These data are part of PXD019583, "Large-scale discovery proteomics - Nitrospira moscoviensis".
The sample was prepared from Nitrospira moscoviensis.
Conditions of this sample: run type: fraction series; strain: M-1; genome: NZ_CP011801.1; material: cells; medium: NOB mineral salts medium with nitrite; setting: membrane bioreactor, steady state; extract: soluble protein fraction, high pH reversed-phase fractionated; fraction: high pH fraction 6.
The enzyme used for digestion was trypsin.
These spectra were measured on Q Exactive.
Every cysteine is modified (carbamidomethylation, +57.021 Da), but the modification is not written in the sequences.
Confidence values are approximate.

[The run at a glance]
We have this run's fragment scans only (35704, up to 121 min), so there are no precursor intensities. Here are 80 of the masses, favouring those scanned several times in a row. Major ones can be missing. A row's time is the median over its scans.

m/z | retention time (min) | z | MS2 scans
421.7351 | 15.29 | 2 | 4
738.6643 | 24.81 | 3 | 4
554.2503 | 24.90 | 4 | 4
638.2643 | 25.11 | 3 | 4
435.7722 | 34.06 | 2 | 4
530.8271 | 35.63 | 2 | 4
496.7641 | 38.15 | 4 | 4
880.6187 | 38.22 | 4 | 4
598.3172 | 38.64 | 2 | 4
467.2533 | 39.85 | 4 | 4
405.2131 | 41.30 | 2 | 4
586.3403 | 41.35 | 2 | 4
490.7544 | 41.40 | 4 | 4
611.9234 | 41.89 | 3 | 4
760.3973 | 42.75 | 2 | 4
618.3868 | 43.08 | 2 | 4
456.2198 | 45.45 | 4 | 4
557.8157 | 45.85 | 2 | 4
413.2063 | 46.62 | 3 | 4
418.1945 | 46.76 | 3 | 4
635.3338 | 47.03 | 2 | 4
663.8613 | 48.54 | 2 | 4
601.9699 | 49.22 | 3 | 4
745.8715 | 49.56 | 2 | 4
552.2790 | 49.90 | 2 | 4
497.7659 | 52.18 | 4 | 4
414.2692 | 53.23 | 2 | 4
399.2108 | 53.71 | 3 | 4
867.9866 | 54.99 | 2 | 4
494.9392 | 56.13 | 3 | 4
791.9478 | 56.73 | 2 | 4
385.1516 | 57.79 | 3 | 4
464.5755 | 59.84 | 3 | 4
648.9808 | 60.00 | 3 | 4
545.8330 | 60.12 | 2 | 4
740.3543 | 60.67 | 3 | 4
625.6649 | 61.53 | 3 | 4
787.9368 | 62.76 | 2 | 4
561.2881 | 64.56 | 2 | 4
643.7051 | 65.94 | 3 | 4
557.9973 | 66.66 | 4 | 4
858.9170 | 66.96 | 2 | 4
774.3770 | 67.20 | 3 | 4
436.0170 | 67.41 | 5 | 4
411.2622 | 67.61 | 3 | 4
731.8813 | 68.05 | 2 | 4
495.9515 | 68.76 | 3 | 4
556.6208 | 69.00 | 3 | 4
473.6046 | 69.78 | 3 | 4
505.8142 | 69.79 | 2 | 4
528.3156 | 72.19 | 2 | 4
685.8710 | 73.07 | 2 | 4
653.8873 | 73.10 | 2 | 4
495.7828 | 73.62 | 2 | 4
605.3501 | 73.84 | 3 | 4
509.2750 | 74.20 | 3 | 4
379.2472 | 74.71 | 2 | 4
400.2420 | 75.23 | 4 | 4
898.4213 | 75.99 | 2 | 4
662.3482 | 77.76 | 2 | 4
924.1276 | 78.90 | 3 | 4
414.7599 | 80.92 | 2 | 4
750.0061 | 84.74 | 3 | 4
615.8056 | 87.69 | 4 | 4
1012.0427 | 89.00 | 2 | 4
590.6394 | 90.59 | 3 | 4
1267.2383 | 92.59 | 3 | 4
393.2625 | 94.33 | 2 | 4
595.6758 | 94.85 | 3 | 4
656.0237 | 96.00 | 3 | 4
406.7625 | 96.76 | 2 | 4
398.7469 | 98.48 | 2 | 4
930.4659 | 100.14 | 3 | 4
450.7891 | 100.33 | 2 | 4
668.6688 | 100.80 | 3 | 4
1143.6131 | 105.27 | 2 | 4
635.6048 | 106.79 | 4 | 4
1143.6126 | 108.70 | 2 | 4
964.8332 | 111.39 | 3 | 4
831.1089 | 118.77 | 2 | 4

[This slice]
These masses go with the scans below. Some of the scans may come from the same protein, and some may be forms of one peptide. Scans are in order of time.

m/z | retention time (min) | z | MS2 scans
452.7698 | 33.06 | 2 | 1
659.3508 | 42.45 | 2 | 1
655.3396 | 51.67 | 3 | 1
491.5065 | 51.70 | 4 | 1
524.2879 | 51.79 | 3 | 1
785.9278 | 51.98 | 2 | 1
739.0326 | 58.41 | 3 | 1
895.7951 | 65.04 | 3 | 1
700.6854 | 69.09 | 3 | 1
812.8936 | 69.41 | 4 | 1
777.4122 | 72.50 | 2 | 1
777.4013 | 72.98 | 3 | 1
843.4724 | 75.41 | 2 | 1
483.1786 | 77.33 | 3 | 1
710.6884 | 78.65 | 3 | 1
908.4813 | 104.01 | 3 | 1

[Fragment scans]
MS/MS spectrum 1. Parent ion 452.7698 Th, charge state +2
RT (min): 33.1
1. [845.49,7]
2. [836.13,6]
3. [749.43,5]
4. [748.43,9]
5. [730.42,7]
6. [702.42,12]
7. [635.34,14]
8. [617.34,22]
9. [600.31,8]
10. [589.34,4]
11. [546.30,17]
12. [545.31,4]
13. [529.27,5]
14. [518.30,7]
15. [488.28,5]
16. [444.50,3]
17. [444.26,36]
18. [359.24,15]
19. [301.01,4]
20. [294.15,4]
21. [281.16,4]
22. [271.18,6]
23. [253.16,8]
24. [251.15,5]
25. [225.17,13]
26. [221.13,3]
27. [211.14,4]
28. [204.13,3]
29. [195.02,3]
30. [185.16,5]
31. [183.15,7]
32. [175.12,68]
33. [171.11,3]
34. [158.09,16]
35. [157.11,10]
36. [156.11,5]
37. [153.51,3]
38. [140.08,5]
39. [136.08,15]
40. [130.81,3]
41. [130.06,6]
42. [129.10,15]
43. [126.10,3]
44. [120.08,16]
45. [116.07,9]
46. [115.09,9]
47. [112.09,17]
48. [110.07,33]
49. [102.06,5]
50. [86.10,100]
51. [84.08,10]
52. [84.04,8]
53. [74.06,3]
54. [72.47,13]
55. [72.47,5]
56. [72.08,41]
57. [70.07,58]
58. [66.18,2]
Best hit: RLFEALR
Certainty: 0.99
From: Peptidase S9 prolyl oligopeptidase catalytic domain-containing protein (NITMOv2_1083, A0A0K2G9I1)
Fragment assignments: y1 175.12 | y3 359.24 | y4 488.28 | y5 635.34 | y6 748.43 | b4 546.30 | b5 617.34 | b6 730.42 | y1-H2O 157.11 | y1-NH3 158.09 | y2-NH3 271.18 | b2-NH3 253.16 | b4-NH3 529.27 | b5-NH3 600.31 | a4 518.30 | a5 589.34 | a6 702.42 | p-NH3^2+ 444.26 | imm. E-H2O 84.04 | imm. L/I 86.10 | imm. E 102.06 | imm. R-NH3 112.09 | imm. F 120.08

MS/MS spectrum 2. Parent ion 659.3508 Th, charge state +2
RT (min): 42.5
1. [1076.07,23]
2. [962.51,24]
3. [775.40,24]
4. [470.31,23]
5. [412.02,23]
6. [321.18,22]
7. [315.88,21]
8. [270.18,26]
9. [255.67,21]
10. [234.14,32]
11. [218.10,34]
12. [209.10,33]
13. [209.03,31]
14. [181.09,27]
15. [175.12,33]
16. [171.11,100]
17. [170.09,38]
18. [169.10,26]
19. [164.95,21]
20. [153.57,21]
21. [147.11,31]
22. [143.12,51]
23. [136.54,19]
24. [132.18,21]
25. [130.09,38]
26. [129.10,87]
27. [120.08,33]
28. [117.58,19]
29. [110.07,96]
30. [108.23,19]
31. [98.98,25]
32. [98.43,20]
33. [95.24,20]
Best hit: VAVLCHGFLSSK
Certainty: 0.99
From: Peptidase S9 prolyl oligopeptidase catalytic domain-containing protein (NITMOv2_1083, A0A0K2G9I1)
Fragment assignments: y1 147.11 | y2 234.14 | y3 321.18 | y7 775.40 | b2 171.11 | b3 270.18 | y1-H2O 129.10 | y1-NH3 130.09 | a2 143.12 | imm. H 110.07 | imm. F 120.08

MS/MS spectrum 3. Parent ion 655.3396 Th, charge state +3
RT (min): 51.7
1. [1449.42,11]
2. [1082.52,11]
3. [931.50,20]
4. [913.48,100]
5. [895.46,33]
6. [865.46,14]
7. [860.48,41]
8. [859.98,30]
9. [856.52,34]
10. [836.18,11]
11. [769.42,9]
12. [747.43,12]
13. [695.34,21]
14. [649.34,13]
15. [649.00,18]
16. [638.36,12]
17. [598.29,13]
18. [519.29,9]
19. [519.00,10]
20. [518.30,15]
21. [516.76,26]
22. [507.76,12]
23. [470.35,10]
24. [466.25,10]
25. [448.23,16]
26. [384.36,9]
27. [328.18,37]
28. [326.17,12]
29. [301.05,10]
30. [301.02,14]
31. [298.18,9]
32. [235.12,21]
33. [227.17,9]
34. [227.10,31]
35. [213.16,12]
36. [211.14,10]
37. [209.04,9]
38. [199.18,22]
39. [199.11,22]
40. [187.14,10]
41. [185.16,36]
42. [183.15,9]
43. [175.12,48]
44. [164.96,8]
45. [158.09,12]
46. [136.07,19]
Best hit: HPQRPSTLDYIHELTR as its M+1 isotope
Certainty: 0.99
From: Acetyl-coenzyme A carboxylase carboxyl transferase subunit alpha (accA, A0A0K2GBY5)
Fragment assignments: y1 175.12 | y4 518.30 | y5^2+ 328.18 | y7 931.50 | y7^2+ 466.25 | y15^2+ 913.48 | b2 235.12 | b9^2+ 516.76 | b10^2+ 598.29 | y1-NH3 158.09 | b9-H2O^2+ 507.76 | p-H2O^3+ 649.00 | imm. Y 136.07

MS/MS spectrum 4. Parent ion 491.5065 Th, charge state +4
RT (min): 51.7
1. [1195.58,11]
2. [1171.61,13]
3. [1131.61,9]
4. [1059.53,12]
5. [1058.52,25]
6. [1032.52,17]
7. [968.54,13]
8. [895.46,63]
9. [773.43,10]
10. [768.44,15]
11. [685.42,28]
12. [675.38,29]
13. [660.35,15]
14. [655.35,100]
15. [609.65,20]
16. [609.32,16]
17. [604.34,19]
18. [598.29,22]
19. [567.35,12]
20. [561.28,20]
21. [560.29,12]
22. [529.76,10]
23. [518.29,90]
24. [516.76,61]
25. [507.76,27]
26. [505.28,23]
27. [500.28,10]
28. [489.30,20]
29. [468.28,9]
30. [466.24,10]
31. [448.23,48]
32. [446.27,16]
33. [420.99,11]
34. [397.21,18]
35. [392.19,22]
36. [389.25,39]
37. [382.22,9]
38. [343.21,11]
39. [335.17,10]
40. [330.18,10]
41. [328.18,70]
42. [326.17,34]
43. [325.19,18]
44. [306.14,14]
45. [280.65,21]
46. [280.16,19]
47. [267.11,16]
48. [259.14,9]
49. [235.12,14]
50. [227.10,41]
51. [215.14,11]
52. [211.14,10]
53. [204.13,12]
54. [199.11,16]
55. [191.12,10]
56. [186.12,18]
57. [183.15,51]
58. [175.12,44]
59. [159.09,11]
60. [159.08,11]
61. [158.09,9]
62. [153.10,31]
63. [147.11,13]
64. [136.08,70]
Best hit: HPQRPSTLDYIHELTR
Certainty: 0.99
From: Acetyl-coenzyme A carboxylase carboxyl transferase subunit alpha (accA, A0A0K2GBY5)
Fragment assignments: y1 175.12 | y3 389.25 | y4 518.29 | y5 655.35 | y5^2+ 328.18 | y6 768.44 | y15^3+ 609.32 | b2 235.12 | b9 1032.52 | b9^2+ 516.76 | b10 1195.58 | b10^2+ 598.29 | y1-NH3 158.09 | y2-NH3 259.14 | y3-H2O^2+ 186.12 | y4-H2O 500.28 | b9-H2O^2+ 507.76 | int TL 215.14 | int HE 267.11 | int PQR 382.22 | imm. Y 136.08 | y15^3+ iso1 609.65

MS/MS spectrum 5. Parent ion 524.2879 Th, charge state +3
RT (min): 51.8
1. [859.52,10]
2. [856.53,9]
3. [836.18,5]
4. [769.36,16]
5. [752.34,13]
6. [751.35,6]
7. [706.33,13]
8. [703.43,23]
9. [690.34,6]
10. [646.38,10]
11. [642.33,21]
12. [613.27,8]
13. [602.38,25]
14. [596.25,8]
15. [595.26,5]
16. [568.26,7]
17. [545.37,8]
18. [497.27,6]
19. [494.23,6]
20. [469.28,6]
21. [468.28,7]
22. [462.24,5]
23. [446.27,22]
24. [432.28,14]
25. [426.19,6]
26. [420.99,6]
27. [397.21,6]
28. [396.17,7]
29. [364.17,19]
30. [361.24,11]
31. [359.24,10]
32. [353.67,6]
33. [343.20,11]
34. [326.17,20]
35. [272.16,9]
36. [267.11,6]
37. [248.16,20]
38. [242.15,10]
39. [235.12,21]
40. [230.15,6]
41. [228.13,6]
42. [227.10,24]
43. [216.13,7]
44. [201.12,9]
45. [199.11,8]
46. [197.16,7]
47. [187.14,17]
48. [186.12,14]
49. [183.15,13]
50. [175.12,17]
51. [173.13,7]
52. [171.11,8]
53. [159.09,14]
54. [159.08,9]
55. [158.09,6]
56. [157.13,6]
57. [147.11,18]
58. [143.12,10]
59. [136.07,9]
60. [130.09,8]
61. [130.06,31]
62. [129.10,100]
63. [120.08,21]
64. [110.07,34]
Best hit: QFHEAVGVTGLALTK
Certainty: 0.99
From: Signal recognition particle receptor FtsY (ftsY, A0A0K2GIP2)
Fragment assignments: y1 147.11 | y2 248.16 | y3 361.24 | y4 432.28 | y5 545.37 | y6 602.38 | y7 703.43 | y9 859.52 | b5 613.27 | b7 769.36 | y1-H2O 129.10 | y1-NH3 130.09 | y2-H2O 230.15 | b3-NH3 396.17 | b5-H2O 595.26 | b5-NH3 596.25 | b7-H2O 751.35 | b7-NH3 752.34 | int AVG 228.13 | int GLA 242.15 | int TGL 272.16 | int TGLA 343.20 | imm. H 110.07 | imm. F 120.08

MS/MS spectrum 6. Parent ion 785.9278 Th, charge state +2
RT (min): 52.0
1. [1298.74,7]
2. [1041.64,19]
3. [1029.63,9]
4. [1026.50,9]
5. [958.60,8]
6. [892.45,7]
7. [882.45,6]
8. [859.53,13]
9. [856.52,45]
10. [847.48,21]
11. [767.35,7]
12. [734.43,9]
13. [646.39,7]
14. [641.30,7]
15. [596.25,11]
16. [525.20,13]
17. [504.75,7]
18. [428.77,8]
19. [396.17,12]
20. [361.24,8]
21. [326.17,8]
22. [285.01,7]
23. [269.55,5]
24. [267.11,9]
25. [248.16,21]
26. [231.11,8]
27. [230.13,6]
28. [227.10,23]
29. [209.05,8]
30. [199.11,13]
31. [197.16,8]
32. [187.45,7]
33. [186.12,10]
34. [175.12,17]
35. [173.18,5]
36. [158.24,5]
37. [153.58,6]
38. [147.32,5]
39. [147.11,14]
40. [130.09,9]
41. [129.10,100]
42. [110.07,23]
Same neutral mass as scan 5, in a different charge state and at about the same time. Recurring here: that scan's y1, y2, y3 and y9.
Best hit: QFHEAVGVTGLALTK
Certainty: 0.99
From: Signal recognition particle receptor FtsY (ftsY, A0A0K2GIP2)
Fragment assignments: y1 147.11 | y2 248.16 | y3 361.24 | y9 859.53 | y10 958.60 | y11 1029.63 | b10 1026.50 | y1-H2O 129.10 | y1-NH3 130.09 | b3-NH3 396.17 | b4-NH3 525.20 | b5-NH3 596.25 | b10-H2O^2+ 504.75 | imm. H 110.07

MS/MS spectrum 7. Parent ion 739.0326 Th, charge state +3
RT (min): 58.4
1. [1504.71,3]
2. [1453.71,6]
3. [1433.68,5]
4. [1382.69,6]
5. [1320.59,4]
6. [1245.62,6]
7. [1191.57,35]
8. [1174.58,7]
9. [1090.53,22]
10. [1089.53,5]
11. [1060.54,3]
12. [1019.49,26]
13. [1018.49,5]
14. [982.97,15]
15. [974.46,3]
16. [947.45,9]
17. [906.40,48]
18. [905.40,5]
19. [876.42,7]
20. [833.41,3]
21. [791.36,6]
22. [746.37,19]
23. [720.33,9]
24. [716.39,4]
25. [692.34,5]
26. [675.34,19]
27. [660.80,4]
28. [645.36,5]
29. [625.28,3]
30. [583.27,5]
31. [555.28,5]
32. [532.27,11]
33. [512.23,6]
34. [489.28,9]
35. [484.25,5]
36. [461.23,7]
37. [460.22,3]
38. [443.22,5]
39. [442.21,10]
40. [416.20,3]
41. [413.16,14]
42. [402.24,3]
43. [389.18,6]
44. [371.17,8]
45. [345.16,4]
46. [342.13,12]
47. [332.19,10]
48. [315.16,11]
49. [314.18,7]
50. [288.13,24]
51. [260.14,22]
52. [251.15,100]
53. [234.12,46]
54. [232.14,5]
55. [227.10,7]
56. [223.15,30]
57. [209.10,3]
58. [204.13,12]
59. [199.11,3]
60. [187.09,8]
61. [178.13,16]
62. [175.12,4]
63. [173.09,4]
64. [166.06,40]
Best hit: LHPEDAVAHANLACALAEQGK
Certainty: 0.99
From: Uncharacterized protein (NITMOv2_4861, A0A0K2GK44)
Fragment assignments: y2 204.13 | y3 332.19 | y4 461.23 | y5 532.27 | y6 645.36 | y7 716.39 | y8 876.42 | y9 947.45 | y10 1060.54 | y11 1174.58 | y12 1245.62 | y13 1382.69 | y14 1453.71 | y19^2+ 982.97 | b2 251.15 | b8 833.41 | y3-NH3 315.16 | y4-H2O 443.22 | y6-H2O^2+ 314.18 | y19-NH3^2+ 974.46 | a2 223.15 | int PED 342.13 | int LAC 345.16 | int PEDA 413.16 | int LACA 416.20 | int PEDAV 512.23 | int PEDAVA 583.27
Probably co-isolated: TWTALCAGESGIGR (2+, m/z 739.85): y1 175.12 | y2 232.14 | b2 288.13 | b3 389.18 | y4 402.24 | b4 460.22 | y5 489.28 | y7 675.34 | y8 746.37 | y9 906.40 | y10 1019.49 | y11 1090.53 | y12 1191.57

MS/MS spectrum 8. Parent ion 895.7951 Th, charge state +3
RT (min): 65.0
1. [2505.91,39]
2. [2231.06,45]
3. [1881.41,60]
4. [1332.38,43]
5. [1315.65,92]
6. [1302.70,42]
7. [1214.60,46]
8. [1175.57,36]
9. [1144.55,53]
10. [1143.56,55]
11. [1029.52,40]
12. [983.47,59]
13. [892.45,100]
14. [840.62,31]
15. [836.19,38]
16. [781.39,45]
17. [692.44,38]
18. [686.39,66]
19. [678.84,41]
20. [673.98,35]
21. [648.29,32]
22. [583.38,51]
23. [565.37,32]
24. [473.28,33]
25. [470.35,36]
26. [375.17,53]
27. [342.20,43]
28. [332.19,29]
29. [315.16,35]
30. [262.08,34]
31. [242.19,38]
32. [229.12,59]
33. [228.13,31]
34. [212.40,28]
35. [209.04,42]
Best hit: EVIKLHPEDAVAHAN(+0.98)LACALAEQGK
Certainty: 0.80
From: Uncharacterized protein (NITMOv2_4861, A0A0K2GK44), if the peptide is right
Fragment assignments: y3 332.19 | y11 1175.57 | y19^2+ 983.47 | b2 229.12 | b3 342.20 | b5 583.38 | b12 1302.70 | y3-NH3 315.16 | b5-H2O 565.37

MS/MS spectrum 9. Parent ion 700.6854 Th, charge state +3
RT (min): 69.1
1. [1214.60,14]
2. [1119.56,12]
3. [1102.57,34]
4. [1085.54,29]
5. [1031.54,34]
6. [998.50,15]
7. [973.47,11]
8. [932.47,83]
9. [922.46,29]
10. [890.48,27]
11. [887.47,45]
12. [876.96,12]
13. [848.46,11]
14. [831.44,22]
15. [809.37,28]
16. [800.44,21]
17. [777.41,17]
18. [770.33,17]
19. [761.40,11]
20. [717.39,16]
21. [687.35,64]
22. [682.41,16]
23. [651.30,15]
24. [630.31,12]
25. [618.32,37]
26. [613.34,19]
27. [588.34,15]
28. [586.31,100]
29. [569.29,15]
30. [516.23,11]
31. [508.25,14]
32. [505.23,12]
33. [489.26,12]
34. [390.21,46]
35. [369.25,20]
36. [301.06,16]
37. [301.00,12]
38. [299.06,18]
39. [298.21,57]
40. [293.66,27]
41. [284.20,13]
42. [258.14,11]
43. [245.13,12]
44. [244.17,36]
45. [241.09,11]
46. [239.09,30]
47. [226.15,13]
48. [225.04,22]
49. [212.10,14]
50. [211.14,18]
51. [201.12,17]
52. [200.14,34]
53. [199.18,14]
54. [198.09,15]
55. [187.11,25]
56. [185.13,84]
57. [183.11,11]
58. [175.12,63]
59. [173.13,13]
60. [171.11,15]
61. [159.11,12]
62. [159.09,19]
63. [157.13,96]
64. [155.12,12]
Best hit: LAQTEHELYQSLTPWQR
Certainty: 0.99
From: Acetyl-coenzyme A carboxylase carboxyl transferase subunit alpha (accA, A0A0K2GBY5)
Fragment assignments: y1 175.12 | y3 489.26 | y3^2+ 245.13 | y4 586.31 | y4^2+ 293.66 | y5 687.35 | y6 800.44 | y7 887.47 | b2 185.13 | b7 809.37 | b8 922.46 | y4-NH3 569.29 | y8-NH3 998.50 | a2 157.13 | int SL-CO 173.13 | int SL-H2O 183.11 | int SL 201.12 | imm. W 159.09

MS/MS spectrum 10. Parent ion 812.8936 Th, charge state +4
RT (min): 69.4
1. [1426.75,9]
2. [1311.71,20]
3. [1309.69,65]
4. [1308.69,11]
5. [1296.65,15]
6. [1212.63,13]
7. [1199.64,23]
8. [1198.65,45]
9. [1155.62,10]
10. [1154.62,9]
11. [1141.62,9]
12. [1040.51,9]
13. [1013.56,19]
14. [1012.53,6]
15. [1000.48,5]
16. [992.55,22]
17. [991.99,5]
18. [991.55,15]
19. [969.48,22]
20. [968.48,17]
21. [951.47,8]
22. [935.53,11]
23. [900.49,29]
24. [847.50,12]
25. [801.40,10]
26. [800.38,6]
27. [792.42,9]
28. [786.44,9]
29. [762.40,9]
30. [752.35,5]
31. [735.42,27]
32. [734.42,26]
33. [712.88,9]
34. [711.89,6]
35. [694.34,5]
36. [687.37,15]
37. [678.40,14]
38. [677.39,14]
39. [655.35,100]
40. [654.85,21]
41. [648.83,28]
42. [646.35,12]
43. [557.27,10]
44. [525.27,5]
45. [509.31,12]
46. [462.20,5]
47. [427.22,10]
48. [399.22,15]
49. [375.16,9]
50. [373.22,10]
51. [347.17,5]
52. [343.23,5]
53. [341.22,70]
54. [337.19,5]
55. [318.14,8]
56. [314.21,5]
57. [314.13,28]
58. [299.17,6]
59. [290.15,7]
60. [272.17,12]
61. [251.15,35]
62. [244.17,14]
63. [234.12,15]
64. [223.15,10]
Best hit: LHPEDAVAHANLACALAEQGKMEPAVQSYK
Certainty: 0.40
From: Uncharacterized protein (NITMOv2_4861, A0A0K2GK44), if the peptide is right
Fragment assignments: y4 525.27 | y7 792.42 | b2 251.15 | b27^3+ 951.47 | a2 223.15
Probably co-isolated: SLIPGYGSLGPAPAPPK (2+, m/z 811.45): y2 244.17 | b3 314.21 | y3 341.22 | y5 509.31 | y8 734.42 | y9 847.50 | y12 1154.62 | y14 1308.69

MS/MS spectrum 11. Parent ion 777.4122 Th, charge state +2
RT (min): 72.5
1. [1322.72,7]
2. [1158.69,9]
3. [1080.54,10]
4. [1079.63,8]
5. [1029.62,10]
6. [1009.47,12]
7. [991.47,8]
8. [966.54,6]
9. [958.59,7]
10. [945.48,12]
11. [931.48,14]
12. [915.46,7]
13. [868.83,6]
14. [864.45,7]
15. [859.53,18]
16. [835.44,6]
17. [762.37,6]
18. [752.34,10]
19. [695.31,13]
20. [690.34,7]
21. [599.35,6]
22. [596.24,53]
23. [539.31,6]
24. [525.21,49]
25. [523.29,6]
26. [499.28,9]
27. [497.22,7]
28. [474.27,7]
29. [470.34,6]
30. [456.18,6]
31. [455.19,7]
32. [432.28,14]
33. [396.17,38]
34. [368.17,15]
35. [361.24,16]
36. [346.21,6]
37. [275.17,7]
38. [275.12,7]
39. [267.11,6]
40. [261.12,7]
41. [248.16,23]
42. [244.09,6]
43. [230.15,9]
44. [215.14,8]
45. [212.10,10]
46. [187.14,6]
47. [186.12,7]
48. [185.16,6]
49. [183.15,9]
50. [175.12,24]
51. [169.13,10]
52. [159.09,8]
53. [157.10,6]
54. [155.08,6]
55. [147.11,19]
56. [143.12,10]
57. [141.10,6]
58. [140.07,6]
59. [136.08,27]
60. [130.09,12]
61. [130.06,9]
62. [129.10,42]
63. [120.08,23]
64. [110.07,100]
Compared with scan 6, the neutral mass is about 17.03 Da lighter. Shared peaks include that scan's y1, y2, y3, y9, y10 and y11. Shifted by that mass: that scan's b10 to 1009.47.
Best hit: (-17.03)-QFHEAVGVTGLALTK
Certainty: 0.90
From: Signal recognition particle receptor FtsY (ftsY, A0A0K2GIP2)
Fragment assignments: y1 147.11 | y2 248.16 | y3 361.24 | y4 432.28 | y9 859.53 | y10 958.59 | y11 1029.62 | b3 396.17 | b4 525.21 | b5 596.24 | b6 695.31 | b7 752.34 | b10 1009.47 | y1-H2O 129.10 | y1-NH3 130.09 | y2-H2O 230.15 | b10-H2O 991.47 | a3 368.17 | a4 497.22 | int VG 157.10 | int LT-CO 187.14 | int LT 215.14 | int HE 267.11 | imm. H 110.07 | imm. F 120.08

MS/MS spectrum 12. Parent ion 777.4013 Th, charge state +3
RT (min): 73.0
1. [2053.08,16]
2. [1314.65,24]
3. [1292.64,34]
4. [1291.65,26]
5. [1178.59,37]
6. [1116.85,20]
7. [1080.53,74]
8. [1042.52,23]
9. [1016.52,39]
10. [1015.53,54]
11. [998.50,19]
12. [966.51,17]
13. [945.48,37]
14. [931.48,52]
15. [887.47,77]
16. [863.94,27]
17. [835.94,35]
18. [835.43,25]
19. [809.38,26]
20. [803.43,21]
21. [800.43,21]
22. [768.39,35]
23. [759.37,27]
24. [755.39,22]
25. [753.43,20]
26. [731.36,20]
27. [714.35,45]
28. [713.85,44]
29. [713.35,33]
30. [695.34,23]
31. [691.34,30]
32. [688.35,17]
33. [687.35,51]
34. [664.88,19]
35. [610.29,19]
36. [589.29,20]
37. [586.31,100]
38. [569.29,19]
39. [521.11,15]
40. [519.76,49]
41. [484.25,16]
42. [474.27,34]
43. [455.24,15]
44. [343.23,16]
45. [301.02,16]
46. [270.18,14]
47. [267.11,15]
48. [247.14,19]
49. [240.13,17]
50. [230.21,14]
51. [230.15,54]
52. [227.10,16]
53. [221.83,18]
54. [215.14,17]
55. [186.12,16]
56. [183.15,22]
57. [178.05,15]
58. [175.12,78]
Best hit: TKLAQTEHELYQSLTPWQR as its M+1 isotope
Certainty: 0.99
From: Acetyl-coenzyme A carboxylase carboxyl transferase subunit alpha (accA, A0A0K2GBY5)
Fragment assignments: y1 175.12 | y4 586.31 | y5 687.35 | y6 800.43 | y7 887.47 | y8 1015.53 | y9 1178.59 | b2 230.15 | b3 343.23 | b8^2+ 455.24 | b9^2+ 519.76 | b11 1314.65 | y4-NH3 569.29 | y8-NH3 998.50 | b7-NH3 755.39 | b12-NH3^2+ 713.35 | b15-NH3^2+ 863.94 | int LT 215.14 | int EH 267.11 | b12-NH3^2+ iso1 713.85 | b12-NH3^2+ iso2 714.35

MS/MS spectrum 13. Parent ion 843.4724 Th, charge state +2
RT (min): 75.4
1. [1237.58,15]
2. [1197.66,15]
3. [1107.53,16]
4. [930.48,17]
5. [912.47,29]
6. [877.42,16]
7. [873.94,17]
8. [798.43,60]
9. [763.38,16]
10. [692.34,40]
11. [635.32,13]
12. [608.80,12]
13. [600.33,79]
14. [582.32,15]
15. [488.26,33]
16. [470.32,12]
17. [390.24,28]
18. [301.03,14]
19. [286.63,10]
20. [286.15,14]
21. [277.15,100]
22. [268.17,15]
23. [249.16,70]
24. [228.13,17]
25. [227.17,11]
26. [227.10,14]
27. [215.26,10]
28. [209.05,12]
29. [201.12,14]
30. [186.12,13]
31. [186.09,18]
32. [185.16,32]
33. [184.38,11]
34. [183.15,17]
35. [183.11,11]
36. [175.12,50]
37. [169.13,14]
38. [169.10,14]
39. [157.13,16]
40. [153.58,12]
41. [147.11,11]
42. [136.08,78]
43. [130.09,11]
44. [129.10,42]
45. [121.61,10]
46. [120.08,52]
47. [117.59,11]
Best hit: YILVTAINPTPLGEGK
Certainty: 0.90
From: Formate--tetrahydrofolate ligase (fhs, A0A0K2GHY3)
Fragment assignments: y1 147.11 | y6 600.33 | y8 798.43 | y9 912.47 | b2 277.15 | b3 390.24 | y1-H2O 129.10 | y1-NH3 130.09 | y2-H2O 186.12 | y6-H2O 582.32 | a2 249.16 | int VT-H2O 183.11 | int VT 201.12 | int IL 227.17 | int IN 228.13 | int PLG 268.17 | imm. Y 136.08

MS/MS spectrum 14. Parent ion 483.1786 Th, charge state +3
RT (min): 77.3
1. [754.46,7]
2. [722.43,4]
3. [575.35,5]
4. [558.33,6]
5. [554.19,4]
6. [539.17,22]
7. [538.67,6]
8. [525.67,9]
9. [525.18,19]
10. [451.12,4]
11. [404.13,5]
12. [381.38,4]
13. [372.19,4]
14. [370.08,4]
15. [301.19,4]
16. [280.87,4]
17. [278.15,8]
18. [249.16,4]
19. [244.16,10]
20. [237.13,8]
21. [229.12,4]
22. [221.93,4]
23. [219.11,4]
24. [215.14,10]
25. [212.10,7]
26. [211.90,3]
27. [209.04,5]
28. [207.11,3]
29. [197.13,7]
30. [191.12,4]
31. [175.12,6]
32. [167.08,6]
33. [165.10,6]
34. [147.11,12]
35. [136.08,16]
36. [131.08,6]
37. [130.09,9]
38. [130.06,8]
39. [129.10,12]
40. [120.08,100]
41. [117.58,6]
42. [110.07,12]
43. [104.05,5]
Best hit: unidentified

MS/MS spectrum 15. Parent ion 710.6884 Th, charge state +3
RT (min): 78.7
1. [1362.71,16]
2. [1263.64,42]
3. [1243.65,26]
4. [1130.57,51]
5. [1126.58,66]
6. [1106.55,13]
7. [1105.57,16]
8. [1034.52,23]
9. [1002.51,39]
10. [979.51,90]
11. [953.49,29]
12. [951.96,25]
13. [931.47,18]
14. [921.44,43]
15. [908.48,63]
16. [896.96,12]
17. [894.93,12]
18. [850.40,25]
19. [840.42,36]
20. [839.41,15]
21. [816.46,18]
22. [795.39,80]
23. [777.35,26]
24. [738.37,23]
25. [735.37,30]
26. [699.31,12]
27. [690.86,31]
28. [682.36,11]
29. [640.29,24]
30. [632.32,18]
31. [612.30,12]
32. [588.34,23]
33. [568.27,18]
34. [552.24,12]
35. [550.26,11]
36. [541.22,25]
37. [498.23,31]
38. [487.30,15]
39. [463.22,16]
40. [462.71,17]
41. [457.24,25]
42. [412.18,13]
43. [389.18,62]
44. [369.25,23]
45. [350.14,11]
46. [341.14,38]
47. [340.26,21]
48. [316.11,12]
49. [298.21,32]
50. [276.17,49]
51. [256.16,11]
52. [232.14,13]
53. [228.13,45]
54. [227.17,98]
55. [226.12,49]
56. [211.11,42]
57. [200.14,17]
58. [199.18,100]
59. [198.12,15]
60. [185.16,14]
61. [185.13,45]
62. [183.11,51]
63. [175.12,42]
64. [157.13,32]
Best hit: LNPQDAEVHFALGGLYETR
Certainty: 0.99
From: Uncharacterized protein (NITMOv2_4861, A0A0K2GK44)
Fragment assignments: y1 175.12 | y2 276.17 | y6 738.37 | y7 795.39 | y8 908.48 | y9 979.51 | y10 1126.58 | y11 1263.64 | y11^2+ 632.32 | y12 1362.71 | y15^2+ 839.41 | y17^2+ 951.96 | b2 228.13 | b5 568.27 | y16-NH3^2+ 894.93 | b2-NH3 211.11 | b5-H2O 550.26 | a2 200.14 | int DAE 316.11 | int PQD 341.14 | int PQDA 412.18 | int PQDAE 541.22 | int PQDAEV 640.29

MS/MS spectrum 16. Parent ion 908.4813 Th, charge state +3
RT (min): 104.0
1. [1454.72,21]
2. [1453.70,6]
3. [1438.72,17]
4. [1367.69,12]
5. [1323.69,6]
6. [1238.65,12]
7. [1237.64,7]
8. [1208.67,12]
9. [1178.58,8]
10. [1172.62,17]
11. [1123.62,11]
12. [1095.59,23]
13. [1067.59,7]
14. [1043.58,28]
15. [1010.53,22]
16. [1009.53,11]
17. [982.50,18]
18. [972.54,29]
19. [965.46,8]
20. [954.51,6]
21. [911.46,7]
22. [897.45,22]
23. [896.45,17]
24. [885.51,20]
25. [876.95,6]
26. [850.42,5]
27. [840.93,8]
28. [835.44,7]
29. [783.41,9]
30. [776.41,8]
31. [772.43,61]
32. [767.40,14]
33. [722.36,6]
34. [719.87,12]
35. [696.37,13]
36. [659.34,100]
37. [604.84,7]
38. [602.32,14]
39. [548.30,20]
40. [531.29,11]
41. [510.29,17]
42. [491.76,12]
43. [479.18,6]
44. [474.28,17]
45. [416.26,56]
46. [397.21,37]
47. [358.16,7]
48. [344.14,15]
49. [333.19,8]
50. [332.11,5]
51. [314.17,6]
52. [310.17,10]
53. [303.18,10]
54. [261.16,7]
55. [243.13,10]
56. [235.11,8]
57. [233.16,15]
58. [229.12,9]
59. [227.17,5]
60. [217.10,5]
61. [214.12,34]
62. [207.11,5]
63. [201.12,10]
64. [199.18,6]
Best hit: FLGRPPDQALIDDLEASLLGADLGAR
Certainty: 0.99
From: Signal recognition particle receptor FtsY (ftsY, A0A0K2GIP2)
Fragment assignments: y3 303.18 | y4 416.26 | y5 531.29 | y6 602.32 | y7 659.34 | y8 772.43 | y9 885.51 | y10 972.54 | y11 1043.58 | y12 1172.62 | b2 261.16 | b4 474.28 | b7 783.41 | b8 911.46 | b9 982.50 | b9^2+ 491.76 | b10 1095.59 | b10^2+ 548.30 | b11 1208.67 | b11^2+ 604.84 | b12 1323.69 | b13 1438.72 | b13^2+ 719.87 | b14^2+ 776.41 | b15^2+ 840.93 | b14-H2O^2+ 767.40 | a2 233.16 | a9 954.51 | a10 1067.59 | int LI-CO 199.18 | int SL 201.12 | int LI 227.17 | int ID 229.12 | int LE 243.13 | int LEA 314.17 | int IDD 344.14 | int DLE 358.16

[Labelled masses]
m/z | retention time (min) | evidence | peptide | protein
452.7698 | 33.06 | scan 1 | RLFEALR | Peptidase S9 prolyl oligopeptidase catalytic domain-containing protein (A0A0K2G9I1)
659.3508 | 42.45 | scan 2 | VAVLCHGFLSSK | Peptidase S9 prolyl oligopeptidase catalytic domain-containing protein (A0A0K2G9I1)
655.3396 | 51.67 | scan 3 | HPQRPSTLDYIHELTR as its M+1 isotope | accA
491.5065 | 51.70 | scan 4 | HPQRPSTLDYIHELTR | accA
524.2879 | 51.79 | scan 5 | QFHEAVGVTGLALTK | ftsY
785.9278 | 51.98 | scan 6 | QFHEAVGVTGLALTK | ftsY
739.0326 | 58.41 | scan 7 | LHPEDAVAHANLACALAEQGK | Uncharacterized protein (A0A0K2GK44)
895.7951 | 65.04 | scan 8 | EVIKLHPEDAVAHAN(+0.98)LACALAEQGK (uncertain) | Uncharacterized protein (A0A0K2GK44), if the peptide is right
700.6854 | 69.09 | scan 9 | LAQTEHELYQSLTPWQR | accA
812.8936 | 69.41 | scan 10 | LHPEDAVAHANLACALAEQGKMEPAVQSYK (only a guess) | Uncharacterized protein (A0A0K2GK44), if the peptide is right
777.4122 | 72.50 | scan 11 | (-17.03)-QFHEAVGVTGLALTK | ftsY
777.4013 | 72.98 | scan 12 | TKLAQTEHELYQSLTPWQR as its M+1 isotope | accA
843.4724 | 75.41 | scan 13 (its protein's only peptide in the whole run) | YILVTAINPTPLGEGK | fhs (rests on one peptide)
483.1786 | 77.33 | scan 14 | unlabelled | -
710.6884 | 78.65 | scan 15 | LNPQDAEVHFALGGLYETR | Uncharacterized protein (A0A0K2GK44)
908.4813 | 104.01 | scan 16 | FLGRPPDQALIDDLEASLLGADLGAR | ftsY

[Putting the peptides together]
- Scans 1 and 2: 2 peptides of Peptidase S9 prolyl oligopeptidase catalytic domain-containing protein (NITMOv2_1083, A0A0K2G9I1). These scans cover residues 29-40 and 211-217 of its 254 residues.
- Scans 3, 4, 9 and 12: 3 peptides of Acetyl-coenzyme A carboxylase carboxyl transferase subunit alpha (accA, A0A0K2GBY5). These scans cover residues 40-58 and 64-79 of its 321 residues.
- Scans 5, 6, 11 and 16: 2 peptides of Signal recognition particle receptor FtsY (ftsY, A0A0K2GIP2). These scans cover residues 25-50 and 244-258 of its 311 residues.
- Scans 7 and 15: 2 peptides of Uncharacterized protein (NITMOv2_4861, A0A0K2GK44). These scans cover residues 193-213 and 227-245 of its 351 residues. Scans 8 and 10 may belong here too.